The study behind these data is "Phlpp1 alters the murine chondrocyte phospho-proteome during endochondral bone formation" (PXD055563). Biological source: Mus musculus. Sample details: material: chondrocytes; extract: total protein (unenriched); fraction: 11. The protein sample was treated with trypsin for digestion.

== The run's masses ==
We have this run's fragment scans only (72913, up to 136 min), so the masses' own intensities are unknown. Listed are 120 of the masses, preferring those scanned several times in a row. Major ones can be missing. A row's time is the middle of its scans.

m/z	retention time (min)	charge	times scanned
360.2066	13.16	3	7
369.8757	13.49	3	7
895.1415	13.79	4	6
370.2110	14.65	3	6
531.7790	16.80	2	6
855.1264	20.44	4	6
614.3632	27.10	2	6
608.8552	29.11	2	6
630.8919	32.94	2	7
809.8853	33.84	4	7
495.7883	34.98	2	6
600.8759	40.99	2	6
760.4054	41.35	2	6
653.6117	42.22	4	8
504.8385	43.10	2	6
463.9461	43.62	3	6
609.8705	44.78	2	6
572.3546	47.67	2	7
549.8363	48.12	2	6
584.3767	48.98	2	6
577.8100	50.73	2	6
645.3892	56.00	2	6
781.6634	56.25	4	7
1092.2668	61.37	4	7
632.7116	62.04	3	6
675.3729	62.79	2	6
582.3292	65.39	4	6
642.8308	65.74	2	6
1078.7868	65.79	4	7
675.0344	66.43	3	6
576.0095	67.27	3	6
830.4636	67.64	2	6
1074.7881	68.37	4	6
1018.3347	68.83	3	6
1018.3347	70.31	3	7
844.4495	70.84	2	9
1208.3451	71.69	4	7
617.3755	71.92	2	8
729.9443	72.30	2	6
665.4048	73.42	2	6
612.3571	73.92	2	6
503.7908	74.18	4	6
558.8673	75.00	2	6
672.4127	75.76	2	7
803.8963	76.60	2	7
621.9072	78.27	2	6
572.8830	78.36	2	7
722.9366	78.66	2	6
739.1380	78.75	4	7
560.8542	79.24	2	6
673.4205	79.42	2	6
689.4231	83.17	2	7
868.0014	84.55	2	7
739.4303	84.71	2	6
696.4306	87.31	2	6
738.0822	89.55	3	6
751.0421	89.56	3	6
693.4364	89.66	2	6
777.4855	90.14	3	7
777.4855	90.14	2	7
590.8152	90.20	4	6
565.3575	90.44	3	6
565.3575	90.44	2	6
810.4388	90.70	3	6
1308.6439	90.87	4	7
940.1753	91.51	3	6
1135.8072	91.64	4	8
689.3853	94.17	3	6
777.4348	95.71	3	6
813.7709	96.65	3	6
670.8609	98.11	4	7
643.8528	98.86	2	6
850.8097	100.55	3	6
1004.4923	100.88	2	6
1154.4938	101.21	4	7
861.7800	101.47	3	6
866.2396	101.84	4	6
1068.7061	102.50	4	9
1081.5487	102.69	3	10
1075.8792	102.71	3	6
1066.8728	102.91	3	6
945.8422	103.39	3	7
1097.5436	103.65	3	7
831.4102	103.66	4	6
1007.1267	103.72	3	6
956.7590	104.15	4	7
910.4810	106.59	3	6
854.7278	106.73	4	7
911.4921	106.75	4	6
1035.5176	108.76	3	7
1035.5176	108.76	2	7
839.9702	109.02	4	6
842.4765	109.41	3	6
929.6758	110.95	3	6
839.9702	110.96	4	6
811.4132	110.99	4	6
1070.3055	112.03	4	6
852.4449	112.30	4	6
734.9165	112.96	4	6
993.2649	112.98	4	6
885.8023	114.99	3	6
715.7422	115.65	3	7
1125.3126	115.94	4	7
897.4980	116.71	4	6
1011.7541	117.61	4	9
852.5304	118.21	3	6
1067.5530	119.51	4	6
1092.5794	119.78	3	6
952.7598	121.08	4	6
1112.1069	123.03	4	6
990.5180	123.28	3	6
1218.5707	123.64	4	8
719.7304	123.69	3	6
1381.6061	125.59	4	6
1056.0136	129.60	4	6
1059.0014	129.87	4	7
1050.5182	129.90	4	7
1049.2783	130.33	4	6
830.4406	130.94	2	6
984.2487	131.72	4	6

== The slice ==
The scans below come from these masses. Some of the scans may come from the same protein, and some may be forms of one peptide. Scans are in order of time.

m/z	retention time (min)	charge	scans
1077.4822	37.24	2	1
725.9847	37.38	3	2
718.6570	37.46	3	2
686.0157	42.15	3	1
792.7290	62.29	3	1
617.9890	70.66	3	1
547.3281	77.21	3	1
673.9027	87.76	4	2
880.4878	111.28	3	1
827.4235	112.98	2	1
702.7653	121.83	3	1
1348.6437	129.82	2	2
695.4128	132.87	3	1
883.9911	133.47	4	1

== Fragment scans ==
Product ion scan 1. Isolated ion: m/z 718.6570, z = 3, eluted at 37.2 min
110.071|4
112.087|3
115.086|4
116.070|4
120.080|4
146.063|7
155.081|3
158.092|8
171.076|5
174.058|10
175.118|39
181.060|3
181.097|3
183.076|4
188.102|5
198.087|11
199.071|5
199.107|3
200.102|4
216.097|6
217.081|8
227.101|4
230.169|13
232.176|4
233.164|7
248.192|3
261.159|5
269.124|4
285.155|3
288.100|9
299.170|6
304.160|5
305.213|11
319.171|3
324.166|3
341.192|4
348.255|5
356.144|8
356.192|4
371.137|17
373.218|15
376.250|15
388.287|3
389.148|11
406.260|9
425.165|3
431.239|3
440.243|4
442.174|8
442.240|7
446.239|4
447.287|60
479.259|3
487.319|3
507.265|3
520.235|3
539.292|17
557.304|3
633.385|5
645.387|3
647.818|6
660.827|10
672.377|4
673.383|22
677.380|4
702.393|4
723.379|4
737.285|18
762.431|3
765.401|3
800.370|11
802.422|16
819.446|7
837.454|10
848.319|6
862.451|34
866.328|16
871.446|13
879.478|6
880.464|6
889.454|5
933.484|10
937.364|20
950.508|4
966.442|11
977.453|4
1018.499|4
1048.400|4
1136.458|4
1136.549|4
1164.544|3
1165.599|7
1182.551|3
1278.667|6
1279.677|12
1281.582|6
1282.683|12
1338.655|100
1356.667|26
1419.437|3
Matched peaks:
y1: 175.118
y2: 304.160
y4: 520.235
y6: 737.285
y7: 866.328
y8: 937.364
y10: 1136.458
b1: 376.250
b2: 447.287
b4: 673.383
b5: 802.422
b6: 889.454
b7: 1018.499
y1-NH3: 158.092
y7-H2O: 848.319
y9-NH3: 1048.400
b6-H2O: 871.446
a1: 348.255
a4: 645.387
PEE internal: 356.144
imm(R-NH3): 112.087
whole tag: 305.213
Possible identities: {"[TMTpro]-AAPEESEAQAEGC[Carbamidomethyl]SEER": 0.99}

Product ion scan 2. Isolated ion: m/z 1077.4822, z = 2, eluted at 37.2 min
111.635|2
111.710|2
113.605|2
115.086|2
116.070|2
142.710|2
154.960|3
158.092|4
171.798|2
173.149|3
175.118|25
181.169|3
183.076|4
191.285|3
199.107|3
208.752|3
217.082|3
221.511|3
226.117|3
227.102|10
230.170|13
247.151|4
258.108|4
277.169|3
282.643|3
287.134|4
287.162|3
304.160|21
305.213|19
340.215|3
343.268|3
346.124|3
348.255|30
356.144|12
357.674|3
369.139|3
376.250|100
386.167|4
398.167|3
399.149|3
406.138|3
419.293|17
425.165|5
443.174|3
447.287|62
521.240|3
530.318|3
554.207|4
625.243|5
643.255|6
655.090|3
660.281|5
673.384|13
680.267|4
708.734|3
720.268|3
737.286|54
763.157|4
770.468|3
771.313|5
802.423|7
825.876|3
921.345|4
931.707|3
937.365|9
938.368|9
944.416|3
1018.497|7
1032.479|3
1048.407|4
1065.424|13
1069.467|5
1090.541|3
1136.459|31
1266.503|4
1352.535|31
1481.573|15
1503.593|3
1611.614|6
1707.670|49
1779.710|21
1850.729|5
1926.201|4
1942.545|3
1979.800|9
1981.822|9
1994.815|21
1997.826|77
The same neutral mass as scan 1, in a different charge state and at about the same time. The peaks in common include scan 1's b4, b5, b7, y1, y2, y6, y8 and y10.
Matched peaks:
y1: 175.118
y2: 304.160
y5: 680.267
y6: 737.286
y8: 937.365
y9: 1065.424
y10: 1136.459
y12: 1352.535
y13: 1481.573
y15: 1707.670
b1: 376.250
b2: 447.287
b4: 673.384
b5: 802.423
b7: 1018.497
y1-NH3: 158.092
y2-NH3: 287.134
a1: 348.255
a2: 419.293
PE-CO internal: 199.107
ES internal: 217.082
PE internal: 227.102
AEG internal: 258.108
EES internal: 346.124
PEE internal: 356.144
QAEG internal: 386.167
PEES internal: 443.174
PEESEA internal: 643.255
whole tag: 305.213
y8 13C: 938.368
Possible identities: {"[TMTpro]-AAPEESEAQAEGC[Carbamidomethyl]SEER": 0.99}

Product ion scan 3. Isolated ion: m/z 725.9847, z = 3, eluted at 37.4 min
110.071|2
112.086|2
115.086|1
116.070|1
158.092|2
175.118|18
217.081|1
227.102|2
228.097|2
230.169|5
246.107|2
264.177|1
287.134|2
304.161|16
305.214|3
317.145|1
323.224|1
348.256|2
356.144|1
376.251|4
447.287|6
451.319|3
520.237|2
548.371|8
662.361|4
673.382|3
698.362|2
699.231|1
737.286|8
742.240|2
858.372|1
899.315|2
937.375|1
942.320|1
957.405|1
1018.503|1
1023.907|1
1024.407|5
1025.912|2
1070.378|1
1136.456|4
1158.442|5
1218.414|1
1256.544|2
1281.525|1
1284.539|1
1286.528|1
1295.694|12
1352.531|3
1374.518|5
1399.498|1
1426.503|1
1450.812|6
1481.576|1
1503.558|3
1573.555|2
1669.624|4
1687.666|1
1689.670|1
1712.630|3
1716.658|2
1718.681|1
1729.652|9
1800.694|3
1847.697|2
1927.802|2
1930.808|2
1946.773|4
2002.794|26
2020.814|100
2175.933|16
Compared with scan 2, this peptide measures about 21.98 Da heavier. Shared peaks include that scan's b1, b2, b4, y1, y2, y6 and y10. Moved by the same mass: that scan's y12 to 1374.518, y13 to 1503.558, y15 to 1729.652.
Matched peaks:
y1: 175.118
y2: 304.161
y4: 520.237
y6: 737.286
y10: 1136.456
y12: 1374.518
y13: 1503.558
y15: 1729.652
y16: 1800.694
b1: 376.251
b2: 447.287
b4: 673.382
y1-NH3: 158.092
y2-NH3: 287.134
y15-NH3: 1712.630
a1: 348.256
prec: 2175.933
PEE internal: 356.144
imm(R-NH3): 112.086
whole tag: 305.214
Possible identities: {"[TMTpro]-AAPEESEAQAEGC[Carbamidomethyl]SEER, carrying a sodium ion in place of a proton (+21.982 Da) at an undetermined site": 0.90}

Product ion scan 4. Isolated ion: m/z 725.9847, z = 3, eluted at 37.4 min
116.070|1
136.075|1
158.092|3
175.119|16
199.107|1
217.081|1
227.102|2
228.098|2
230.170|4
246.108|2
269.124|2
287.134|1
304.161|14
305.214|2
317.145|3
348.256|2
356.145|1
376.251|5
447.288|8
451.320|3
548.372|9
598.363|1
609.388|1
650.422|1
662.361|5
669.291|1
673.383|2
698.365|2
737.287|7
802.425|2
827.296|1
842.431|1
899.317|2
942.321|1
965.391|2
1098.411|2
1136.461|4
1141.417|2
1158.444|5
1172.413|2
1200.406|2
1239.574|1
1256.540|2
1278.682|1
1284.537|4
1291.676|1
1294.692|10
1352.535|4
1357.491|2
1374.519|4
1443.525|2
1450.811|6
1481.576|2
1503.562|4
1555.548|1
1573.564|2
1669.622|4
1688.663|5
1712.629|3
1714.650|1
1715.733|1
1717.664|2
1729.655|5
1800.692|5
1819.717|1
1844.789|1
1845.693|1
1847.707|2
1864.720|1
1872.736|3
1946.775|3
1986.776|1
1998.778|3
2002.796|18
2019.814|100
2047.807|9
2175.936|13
The same precursor as scan 3 and at about the same time. The peaks in common include that scan's y1, y2, y6, y10, y12, y13, y15 and y16.
Matched peaks:
y1: 175.119
y2: 304.161
y6: 737.287
y10: 1136.461
y12: 1374.519
y13: 1503.562
y15: 1729.655
y16: 1800.692
b1: 376.251
b2: 447.288
b4: 673.383
b5: 802.425
b9: 1239.574
y1-NH3: 158.092
y2-NH3: 287.134
y12-NH3: 1357.491
y15-NH3: 1712.629
a1: 348.256
prec: 2175.936
PEE internal: 356.145
whole tag: 305.214
Possible identities: {"[TMTpro]-AAPEESEAQAEGC[Carbamidomethyl]SEER + a sodium ion in place of a proton (+21.982 Da) (site open)": 0.90}

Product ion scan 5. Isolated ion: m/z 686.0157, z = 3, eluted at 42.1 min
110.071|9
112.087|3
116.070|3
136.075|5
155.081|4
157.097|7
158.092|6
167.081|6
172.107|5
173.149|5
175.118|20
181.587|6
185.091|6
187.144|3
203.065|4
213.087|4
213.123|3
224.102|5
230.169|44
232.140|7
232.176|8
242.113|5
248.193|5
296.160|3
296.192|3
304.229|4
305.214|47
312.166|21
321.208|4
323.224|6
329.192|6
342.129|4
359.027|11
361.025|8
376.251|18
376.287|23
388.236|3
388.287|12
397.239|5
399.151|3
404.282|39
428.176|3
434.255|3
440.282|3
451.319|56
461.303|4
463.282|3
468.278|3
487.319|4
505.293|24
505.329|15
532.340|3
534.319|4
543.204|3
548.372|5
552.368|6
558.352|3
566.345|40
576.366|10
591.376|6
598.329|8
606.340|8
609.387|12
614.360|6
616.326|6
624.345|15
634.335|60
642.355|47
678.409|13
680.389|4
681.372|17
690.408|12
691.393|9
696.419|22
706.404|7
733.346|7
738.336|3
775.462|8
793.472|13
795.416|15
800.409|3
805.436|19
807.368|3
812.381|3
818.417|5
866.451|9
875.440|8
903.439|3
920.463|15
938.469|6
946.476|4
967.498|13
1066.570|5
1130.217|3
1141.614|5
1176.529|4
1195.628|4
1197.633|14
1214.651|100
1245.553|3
Matched peaks:
y1: 451.319
y2: 552.368
y3: 609.387
y4: 696.419
y5: 793.472
y5^2+: 397.239
b1: 376.251
b2: 505.293
b3: 634.335
b5: 818.417
b6: 875.440
b7: 946.476
b9: 1176.529
y3-H2O: 591.376
y3-H2O^2+: 296.192
y4-H2O: 678.409
y5-H2O: 775.462
y5-H2O^2+: 388.236
b3-H2O: 616.326
b5-H2O: 800.409
b10-H2O: 1245.553
a3: 606.340
PSG-H2O internal: 224.102
PSG internal: 242.113
PSGAD internal: 428.176
PSGADD internal: 543.204
whole tag: 305.214
Possible identities: {"[TMTpro]-AEEPSGADDSPSGTK[TMTpro]": 0.99}

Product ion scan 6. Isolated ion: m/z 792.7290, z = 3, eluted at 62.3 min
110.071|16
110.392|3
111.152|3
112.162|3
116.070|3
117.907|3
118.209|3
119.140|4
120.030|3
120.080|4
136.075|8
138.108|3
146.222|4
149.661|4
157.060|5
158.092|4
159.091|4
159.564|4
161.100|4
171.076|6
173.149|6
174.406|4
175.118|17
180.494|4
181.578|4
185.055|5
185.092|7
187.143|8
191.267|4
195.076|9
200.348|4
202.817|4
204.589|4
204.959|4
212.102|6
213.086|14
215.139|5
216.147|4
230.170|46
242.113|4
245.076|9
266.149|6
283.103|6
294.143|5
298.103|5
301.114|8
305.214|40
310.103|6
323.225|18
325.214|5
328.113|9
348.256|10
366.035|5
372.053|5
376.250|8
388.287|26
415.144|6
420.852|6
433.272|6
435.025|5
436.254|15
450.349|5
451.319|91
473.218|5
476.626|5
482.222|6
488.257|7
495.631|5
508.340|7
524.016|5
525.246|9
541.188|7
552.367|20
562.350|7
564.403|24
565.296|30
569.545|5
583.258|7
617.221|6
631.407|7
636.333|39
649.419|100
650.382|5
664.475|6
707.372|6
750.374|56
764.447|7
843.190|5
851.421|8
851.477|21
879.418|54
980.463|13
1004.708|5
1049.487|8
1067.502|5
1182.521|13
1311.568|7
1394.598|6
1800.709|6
Matched peaks:
y1: 451.319
y2: 552.367
y3: 649.419
y3^2+: 325.214
y4: 764.447
y5: 851.477
b1: 436.254
b2: 565.296
b3: 636.333
b4: 750.374
b5: 879.418
b6: 980.463
b7: 1067.502
b8: 1182.521
b9: 1311.568
y3-H2O: 631.407
b7-H2O: 1049.487
b10-H2O: 1394.598
a5: 851.421
DP-CO internal: 185.092
TI-CO internal: 187.143
DP internal: 213.086
TI internal: 215.139
DE internal: 245.076
whole tag: 305.214
Possible identities: {"[TMTpro]-MEANETSDETISDPTK[TMTpro]": 0.99}

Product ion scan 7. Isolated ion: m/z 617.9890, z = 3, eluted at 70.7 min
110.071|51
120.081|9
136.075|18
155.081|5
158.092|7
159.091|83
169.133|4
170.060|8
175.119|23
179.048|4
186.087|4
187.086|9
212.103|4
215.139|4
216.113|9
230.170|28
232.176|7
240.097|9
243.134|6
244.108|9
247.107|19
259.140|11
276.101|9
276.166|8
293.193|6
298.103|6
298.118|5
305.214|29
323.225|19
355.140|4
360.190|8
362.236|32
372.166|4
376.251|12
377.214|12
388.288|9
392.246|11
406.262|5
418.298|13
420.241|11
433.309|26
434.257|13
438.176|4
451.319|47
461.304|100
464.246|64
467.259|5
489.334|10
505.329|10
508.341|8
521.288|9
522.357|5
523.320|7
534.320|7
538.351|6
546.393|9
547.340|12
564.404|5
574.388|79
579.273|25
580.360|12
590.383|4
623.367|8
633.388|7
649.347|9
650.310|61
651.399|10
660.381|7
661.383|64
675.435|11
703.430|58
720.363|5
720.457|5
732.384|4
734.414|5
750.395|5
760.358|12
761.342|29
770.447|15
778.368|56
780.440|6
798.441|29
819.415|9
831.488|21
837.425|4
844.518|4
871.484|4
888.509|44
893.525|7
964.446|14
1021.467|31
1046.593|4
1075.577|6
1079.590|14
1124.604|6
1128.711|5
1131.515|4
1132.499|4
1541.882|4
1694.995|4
Matched peaks:
y1: 175.119
y2: 276.166
y3: 377.214
y4: 464.246
y5: 579.273
y6: 650.310
y7: 778.368
y8: 964.446
y9: 1021.467
b1: 362.236
b2: 461.304
b3: 574.388
b4: 703.430
b5: 831.488
b6: 888.509
y1-NH3: 158.092
y2-NH3: 259.140
y3-NH3: 360.190
y7-H2O: 760.358
y7-NH3: 761.342
y10-H2O: 1131.515
y10-NH3: 1132.499
b6-NH3: 871.484
a2: 433.309
a3: 546.393
a4: 675.435
QG internal: 186.087
LE-CO internal: 215.139
GW-CO internal: 216.113
LE internal: 243.134
GW internal: 244.108
QGW internal: 372.166
imm(W): 159.091
whole tag: 305.214
Possible identities: {"[TMTpro]-GVLEQGWQADSTTR": 0.99}
Likely interfering peptide: [TMTpro]-ELNHYLEAEK[TMTpro], 3+, precursor 618.68. Ions: y1 451.319, b2 547.340, y2 580.360, y3 651.399, b3 661.383, y4 780.440, b4 798.441, y5 893.525

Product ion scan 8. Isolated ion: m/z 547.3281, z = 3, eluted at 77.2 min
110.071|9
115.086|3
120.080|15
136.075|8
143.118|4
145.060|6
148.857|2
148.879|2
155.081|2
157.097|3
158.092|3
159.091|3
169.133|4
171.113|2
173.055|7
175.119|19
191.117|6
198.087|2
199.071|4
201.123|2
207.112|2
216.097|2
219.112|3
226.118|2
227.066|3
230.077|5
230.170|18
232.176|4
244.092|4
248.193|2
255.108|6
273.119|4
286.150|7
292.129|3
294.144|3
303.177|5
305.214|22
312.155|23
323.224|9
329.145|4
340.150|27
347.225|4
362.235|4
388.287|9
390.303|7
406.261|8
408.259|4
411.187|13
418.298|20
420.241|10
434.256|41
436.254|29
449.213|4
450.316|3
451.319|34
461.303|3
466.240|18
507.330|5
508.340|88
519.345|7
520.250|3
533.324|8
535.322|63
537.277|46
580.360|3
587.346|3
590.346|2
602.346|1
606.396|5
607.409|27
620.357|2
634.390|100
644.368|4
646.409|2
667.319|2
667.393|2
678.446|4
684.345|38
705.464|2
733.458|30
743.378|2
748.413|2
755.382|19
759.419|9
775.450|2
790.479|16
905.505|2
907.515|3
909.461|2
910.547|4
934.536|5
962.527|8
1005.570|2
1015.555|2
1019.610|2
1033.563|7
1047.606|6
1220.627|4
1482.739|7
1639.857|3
Matched peaks:
y1: 451.319
y2: 508.340
y3: 607.409
y4: 678.446
y7: 907.515
b1: 436.254
b2: 535.322
b3: 634.390
b4: 733.458
b5: 790.479
b6: 905.505
b7: 962.527
b8: 1033.563
b8-H2O: 1015.555
a1: 408.259
a2: 507.330
a3: 606.396
a4: 705.464
a7: 934.536
a8: 1005.570
AV-CO internal: 143.118
GN[Deamidated]-CO internal: 145.060
VG internal: 157.097
AV internal: 171.113
GN[Deamidated] internal: 173.055
GN[Deamidated]G internal: 230.077
N[Deamidated]GA internal: 244.092
VGN[Deamidated]G internal: 329.145
whole tag: 305.214
Possible identities: {"[TMTpro]-MVVVGN[Deamidated]GAVGK[TMTpro]": 0.99}

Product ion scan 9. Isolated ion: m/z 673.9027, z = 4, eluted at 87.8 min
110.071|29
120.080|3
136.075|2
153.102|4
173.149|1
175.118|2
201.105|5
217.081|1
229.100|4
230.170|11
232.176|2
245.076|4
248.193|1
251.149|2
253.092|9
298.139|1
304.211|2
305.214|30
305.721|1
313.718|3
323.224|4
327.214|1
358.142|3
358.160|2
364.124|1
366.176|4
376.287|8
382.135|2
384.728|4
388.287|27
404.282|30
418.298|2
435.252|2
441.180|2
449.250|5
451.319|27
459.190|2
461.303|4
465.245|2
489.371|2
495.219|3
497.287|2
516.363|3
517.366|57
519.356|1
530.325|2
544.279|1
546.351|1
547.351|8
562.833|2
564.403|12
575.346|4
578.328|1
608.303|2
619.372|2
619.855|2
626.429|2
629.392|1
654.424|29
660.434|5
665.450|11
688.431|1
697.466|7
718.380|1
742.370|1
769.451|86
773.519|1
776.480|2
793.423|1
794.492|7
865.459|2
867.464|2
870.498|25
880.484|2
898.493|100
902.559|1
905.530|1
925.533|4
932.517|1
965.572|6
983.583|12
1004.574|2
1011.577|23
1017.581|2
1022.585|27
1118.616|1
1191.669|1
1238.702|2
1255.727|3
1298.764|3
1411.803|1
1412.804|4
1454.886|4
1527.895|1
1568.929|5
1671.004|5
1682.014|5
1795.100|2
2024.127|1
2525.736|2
Matched peaks:
y1: 451.319
y2: 564.403
y3: 665.450
y4: 794.492
y5: 925.533
y6: 1022.585
y7: 1454.886
y8: 1568.929
y9: 1682.014
y10: 1795.100
b1: 404.282
b2: 517.366
b3: 654.424
b4: 769.451
b5: 898.493
b6: 1011.577
b7^2+: 562.833
b8: 1238.702
b8^2+: 619.855
b9: 1671.004
y4-H2O: 776.480
y6-H2O: 1004.574
b5-H2O: 880.484
b6-H2O^2+: 497.287
a1: 376.287
a2: 489.371
a3: 626.429
a5: 870.498
a6: 983.583
PM-CO internal: 201.105
DE-CO internal: 217.081
PM internal: 229.100
DE internal: 245.076
LH internal: 251.149
HD internal: 253.092
PME internal: 358.142
DEI internal: 358.160
HDE-H2O internal: 364.124
LHD internal: 366.176
HDE internal: 382.135
PMET internal: 459.190
LHDE internal: 495.219
NK[TMTpro]-CO internal: 519.356
NK[TMTpro] internal: 547.351
LNK[TMTpro] internal: 660.434
ILNK[TMTpro] internal: 773.519
imm(H): 110.071
whole tag: 305.214
Possible identities: {"[TMTpro]-VLHDEILNK[TMTpro]PMETLK[TMTpro]": 0.99}

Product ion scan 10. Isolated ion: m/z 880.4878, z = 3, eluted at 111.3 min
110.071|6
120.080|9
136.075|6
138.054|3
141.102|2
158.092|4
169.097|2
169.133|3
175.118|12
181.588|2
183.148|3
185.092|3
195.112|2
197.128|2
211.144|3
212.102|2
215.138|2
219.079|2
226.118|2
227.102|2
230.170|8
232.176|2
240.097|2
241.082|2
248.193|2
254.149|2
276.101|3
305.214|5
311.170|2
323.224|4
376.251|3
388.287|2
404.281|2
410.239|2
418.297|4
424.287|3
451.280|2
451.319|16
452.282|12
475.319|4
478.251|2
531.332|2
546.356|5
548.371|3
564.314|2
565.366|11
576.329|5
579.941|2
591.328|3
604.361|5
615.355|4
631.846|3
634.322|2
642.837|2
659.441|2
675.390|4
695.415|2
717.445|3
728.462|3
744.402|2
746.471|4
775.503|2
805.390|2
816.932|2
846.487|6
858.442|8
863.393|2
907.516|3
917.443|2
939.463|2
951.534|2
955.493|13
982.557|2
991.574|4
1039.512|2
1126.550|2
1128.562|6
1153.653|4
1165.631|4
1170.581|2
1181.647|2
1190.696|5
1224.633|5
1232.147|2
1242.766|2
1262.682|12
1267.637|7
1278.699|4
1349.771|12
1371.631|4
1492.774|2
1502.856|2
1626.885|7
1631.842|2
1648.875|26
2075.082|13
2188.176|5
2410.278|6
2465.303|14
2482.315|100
Matched peaks:
y1: 175.118
y5: 615.355
y6: 744.402
y7: 858.442
y8: 955.493
y8^2+: 478.251
y10: 1165.631
y11: 1262.682
y11^2+: 631.846
y15: 1626.885
y19: 2075.082
y20: 2188.176
b1: 452.282
b2: 565.366
b4: 775.503
b8: 1181.647
b9: 1278.699
y1-NH3: 158.092
a1: 424.287
a8: 1153.653
imm(F): 120.080
whole tag: 305.214
Possible identities: {"[TMTpro]-FIPLSEPAPVPPIPNEQQLAR plus a sodium ion in place of a proton (+21.982 Da), site not determined": 0.90}

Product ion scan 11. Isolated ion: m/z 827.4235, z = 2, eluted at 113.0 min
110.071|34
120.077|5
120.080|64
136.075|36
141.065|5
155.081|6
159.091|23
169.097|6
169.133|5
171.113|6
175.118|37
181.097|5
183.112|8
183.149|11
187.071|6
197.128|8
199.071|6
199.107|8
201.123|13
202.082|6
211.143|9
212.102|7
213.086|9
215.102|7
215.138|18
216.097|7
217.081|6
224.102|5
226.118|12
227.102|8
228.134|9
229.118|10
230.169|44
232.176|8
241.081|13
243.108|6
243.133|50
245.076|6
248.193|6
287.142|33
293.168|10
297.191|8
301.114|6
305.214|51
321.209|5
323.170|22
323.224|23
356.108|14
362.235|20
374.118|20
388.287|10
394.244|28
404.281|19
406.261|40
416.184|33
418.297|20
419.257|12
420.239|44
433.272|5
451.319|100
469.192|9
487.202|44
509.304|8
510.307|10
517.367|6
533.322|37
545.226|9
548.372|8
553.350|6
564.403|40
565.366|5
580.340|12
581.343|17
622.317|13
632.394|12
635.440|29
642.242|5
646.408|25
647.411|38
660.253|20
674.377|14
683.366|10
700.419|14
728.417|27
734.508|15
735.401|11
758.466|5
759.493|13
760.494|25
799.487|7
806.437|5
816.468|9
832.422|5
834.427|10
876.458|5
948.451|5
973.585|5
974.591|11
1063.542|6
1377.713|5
Matched peaks:
y1: 451.319
y2: 564.403
y3: 635.440
y4: 734.508
b2: 287.142
b3: 416.184
b4: 545.226
b5: 660.253
b5-H2O: 642.242
whole tag: 305.214
Possible identities: {"[Acetyl]-MLEEDMEVAIK[TMTpro]": 0.99}
Likely interfering peptide: [TMTpro]-DILLVDLNSEIDTNQNSLR, 3+, precursor 826.11. Ions: y1 175.118, b2 533.322, b3 646.408, b4 759.493, y7 832.422, b6 973.585

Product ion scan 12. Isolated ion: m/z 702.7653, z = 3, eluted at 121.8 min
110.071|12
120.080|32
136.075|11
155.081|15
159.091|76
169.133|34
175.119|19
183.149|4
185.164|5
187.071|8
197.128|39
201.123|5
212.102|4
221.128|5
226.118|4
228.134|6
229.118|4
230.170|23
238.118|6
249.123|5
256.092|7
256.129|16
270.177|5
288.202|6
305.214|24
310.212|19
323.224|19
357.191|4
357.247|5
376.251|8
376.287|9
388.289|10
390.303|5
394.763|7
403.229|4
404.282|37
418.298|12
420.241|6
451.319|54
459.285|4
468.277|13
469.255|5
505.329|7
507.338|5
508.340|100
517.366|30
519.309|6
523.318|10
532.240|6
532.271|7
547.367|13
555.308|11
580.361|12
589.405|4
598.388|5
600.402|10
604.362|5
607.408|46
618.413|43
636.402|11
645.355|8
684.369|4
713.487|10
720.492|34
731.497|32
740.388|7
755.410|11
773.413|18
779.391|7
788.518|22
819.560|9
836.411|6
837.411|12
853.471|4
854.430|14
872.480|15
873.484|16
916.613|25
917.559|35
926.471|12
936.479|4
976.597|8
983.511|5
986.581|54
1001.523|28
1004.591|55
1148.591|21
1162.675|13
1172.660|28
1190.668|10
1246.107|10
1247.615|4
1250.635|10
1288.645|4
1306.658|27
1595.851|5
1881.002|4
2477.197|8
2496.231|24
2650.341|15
Matched peaks:
y1: 451.319
y2: 508.340
y3: 607.408
y4: 720.492
y5: 819.560
y6: 916.613
b1: 404.282
b2: 517.366
b3: 618.413
b4: 731.497
b5: 788.518
b6: 917.559
b7: 1004.591
b8: 1190.668
b3-H2O: 600.402
b4-H2O: 713.487
b7-H2O: 986.581
b8-H2O: 1172.660
a1: 376.287
a7: 976.597
a8: 1162.675
PV-CO internal: 169.133
GE internal: 187.071
PV internal: 197.128
PVL internal: 310.212
imm(W): 159.091
whole tag: 305.214
Possible identities: {"[TMTpro]-VLTLGESWPVLVGK[TMTpro]": 0.99}

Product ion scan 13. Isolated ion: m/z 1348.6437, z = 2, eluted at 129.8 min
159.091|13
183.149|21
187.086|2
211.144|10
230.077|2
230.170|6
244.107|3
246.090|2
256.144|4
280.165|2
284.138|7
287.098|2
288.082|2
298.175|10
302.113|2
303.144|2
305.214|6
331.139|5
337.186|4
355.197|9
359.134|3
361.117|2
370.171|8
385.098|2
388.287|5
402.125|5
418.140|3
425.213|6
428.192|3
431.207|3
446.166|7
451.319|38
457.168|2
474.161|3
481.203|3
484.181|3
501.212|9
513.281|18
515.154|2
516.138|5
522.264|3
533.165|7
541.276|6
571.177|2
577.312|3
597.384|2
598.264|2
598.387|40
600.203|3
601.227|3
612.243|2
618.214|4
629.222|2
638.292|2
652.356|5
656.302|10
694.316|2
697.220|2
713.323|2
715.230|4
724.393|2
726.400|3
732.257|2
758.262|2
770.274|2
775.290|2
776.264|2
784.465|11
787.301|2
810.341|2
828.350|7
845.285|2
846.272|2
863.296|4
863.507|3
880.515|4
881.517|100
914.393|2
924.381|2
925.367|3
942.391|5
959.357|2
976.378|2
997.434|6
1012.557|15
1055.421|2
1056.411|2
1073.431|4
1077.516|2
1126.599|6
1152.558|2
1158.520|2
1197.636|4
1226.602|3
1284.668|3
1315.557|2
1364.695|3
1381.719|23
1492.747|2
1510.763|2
Matched peaks: no ion series assigned
Possible identities: unidentified

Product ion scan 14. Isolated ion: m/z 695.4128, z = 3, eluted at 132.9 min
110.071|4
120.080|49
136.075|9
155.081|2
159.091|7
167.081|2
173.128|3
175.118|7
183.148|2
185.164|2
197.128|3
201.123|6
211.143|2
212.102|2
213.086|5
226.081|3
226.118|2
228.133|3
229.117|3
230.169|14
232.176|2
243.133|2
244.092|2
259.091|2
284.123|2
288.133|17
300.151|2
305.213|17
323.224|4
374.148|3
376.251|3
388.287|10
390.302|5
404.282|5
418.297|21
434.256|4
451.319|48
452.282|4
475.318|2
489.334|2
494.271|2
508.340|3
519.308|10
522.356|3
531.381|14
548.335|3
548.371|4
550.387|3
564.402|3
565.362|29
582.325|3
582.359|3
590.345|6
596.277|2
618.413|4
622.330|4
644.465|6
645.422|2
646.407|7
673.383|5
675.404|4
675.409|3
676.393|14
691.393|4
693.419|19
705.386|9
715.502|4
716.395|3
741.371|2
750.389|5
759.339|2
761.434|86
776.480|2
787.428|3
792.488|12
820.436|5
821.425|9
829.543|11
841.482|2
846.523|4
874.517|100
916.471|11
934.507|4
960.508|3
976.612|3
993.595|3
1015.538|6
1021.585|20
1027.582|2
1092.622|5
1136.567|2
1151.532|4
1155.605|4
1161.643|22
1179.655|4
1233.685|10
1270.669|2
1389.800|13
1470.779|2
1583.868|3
Matched peaks:
y1: 451.319
y2: 565.362
y3: 693.419
y4: 792.488
b1: 418.297
b2: 531.381
b3: 646.407
b4: 761.434
b5: 874.517
b6: 1021.585
b7: 1092.622
b8: 1179.655
y2-NH3: 548.335
y3-H2O: 675.409
y3-NH3: 676.393
b8-H2O: 1161.643
a1: 390.302
a3: 618.413
a5: 846.523
a6: 993.595
SL-CO internal: 173.128
SL internal: 201.123
VQ internal: 228.133
LD internal: 229.117
imm(F): 120.080
whole tag: 305.213
Possible identities: {"[TMTpro]-ILDDIFASLVQNK[TMTpro]": 0.99}

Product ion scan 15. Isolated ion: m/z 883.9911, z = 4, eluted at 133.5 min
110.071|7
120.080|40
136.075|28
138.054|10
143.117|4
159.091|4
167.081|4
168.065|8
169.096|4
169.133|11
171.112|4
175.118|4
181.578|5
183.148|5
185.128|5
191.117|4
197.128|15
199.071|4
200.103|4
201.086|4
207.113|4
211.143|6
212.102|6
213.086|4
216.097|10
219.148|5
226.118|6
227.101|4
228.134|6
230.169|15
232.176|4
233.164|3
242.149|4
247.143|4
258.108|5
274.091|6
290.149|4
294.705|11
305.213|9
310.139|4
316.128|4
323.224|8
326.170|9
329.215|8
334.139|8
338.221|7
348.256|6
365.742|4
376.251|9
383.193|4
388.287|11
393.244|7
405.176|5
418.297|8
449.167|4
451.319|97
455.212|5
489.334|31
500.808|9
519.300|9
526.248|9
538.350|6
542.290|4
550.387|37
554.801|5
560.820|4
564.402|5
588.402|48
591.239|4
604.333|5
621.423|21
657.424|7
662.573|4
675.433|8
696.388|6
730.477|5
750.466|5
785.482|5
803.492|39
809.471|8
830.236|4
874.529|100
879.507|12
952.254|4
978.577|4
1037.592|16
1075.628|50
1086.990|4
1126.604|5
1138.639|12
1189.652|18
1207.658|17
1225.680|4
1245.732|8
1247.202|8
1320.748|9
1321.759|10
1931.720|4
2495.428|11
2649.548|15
Matched peaks:
y1: 451.319
y2: 550.387
y3: 621.423
y4: 750.466
y5: 879.507
y6: 978.577
y7: 1075.628
y9: 1245.732
b1: 376.251
b2: 489.334
b3: 588.402
b4: 675.433
b5: 803.492
b6: 874.529
b7: 1037.592
b8: 1138.639
b9: 1225.680
b4-H2O: 657.424
b5-H2O: 785.482
b9-H2O: 1207.658
b10-H2O: 1320.748
a1: 348.256
GL-CO internal: 143.117
PV-CO internal: 169.133
GL internal: 171.112
LP-CO internal: 183.148
IA internal: 185.128
PV internal: 197.128
QA internal: 200.103
EA internal: 201.086
LP internal: 211.143
SQ internal: 216.097
FV-CO internal: 219.148
FV internal: 247.143
FAA internal: 290.149
PVE internal: 326.170
DFA internal: 334.139
DFAA internal: 405.176
ADDF internal: 449.167
PVEE internal: 455.212
PVEEA internal: 526.248
imm(F): 120.080
imm(Y): 136.075
whole tag: 305.213
b10-H2O 13C: 1321.759
Possible identities: {"[TMTpro]-ALVSQAYTSIIADDFAAFVGLPVEEAVK[TMTpro]": 0.99}

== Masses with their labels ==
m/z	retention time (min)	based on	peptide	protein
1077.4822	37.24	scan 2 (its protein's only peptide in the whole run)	[TMTpro]-AAPEESEAQAEGC[Carbamidomethyl]SEER	Nhp2 (rests on one peptide)
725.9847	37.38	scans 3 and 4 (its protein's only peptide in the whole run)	[TMTpro]-AAPEESEAQAEGC[Carbamidomethyl]SEER, carrying a sodium ion in place of a proton (+21.982 Da) at an undetermined site	Nhp2 (rests on one peptide)
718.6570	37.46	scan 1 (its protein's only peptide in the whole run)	[TMTpro]-AAPEESEAQAEGC[Carbamidomethyl]SEER	Nhp2 (rests on one peptide)
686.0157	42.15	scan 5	[TMTpro]-AEEPSGADDSPSGTK[TMTpro]	Zc3h11a
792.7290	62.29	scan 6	[TMTpro]-MEANETSDETISDPTK[TMTpro]	Zc3h11a
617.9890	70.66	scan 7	[TMTpro]-GVLEQGWQADSTTR	Cops8
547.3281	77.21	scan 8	[TMTpro]-MVVVGN[Deamidated]GAVGK[TMTpro]	Rab23
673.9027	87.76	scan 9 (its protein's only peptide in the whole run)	[TMTpro]-VLHDEILNK[TMTpro]PMETLK[TMTpro]	Slc35a3 (rests on one peptide)
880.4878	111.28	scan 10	[TMTpro]-FIPLSEPAPVPPIPNEQQLAR + a sodium ion in place of a proton (+21.982 Da) (site open)	Cops8
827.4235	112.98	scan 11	[Acetyl]-MLEEDMEVAIK[TMTpro]	Rab23
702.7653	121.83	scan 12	[TMTpro]-VLTLGESWPVLVGK[TMTpro]	Kdm3a
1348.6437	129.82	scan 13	unassigned	-
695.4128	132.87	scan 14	[TMTpro]-ILDDIFASLVQNK[TMTpro]	Kdm3a
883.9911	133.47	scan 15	[TMTpro]-ALVSQAYTSIIADDFAAFVGLPVEEAVK[TMTpro]	Cops8

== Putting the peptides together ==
- Scans 5 and 6: 2 peptides of Zinc finger CCCH domain-containing protein 11A (Zc3h11a, Q6NZF1). These scans cover residues 358-372 and 515-530 of its 792 residues.
- Scans 7, 10 and 15: 3 peptides of COP9 signalosome complex subunit 8 (Cops8, Q8VBV7). These scans cover residues 119-160 and 179-199 of its 209 residues.
- Scans 8 and 11: 2 peptides of Ras-related protein Rab-23 (Rab23, P35288). These scans cover residues 1-22 of its 237 residues.
- Scans 12 and 14: 2 peptides of Lysine-specific demethylase 3A (Kdm3a, Q6PCM1). These scans cover residues 2-15 and 906-918 of its 1323 residues.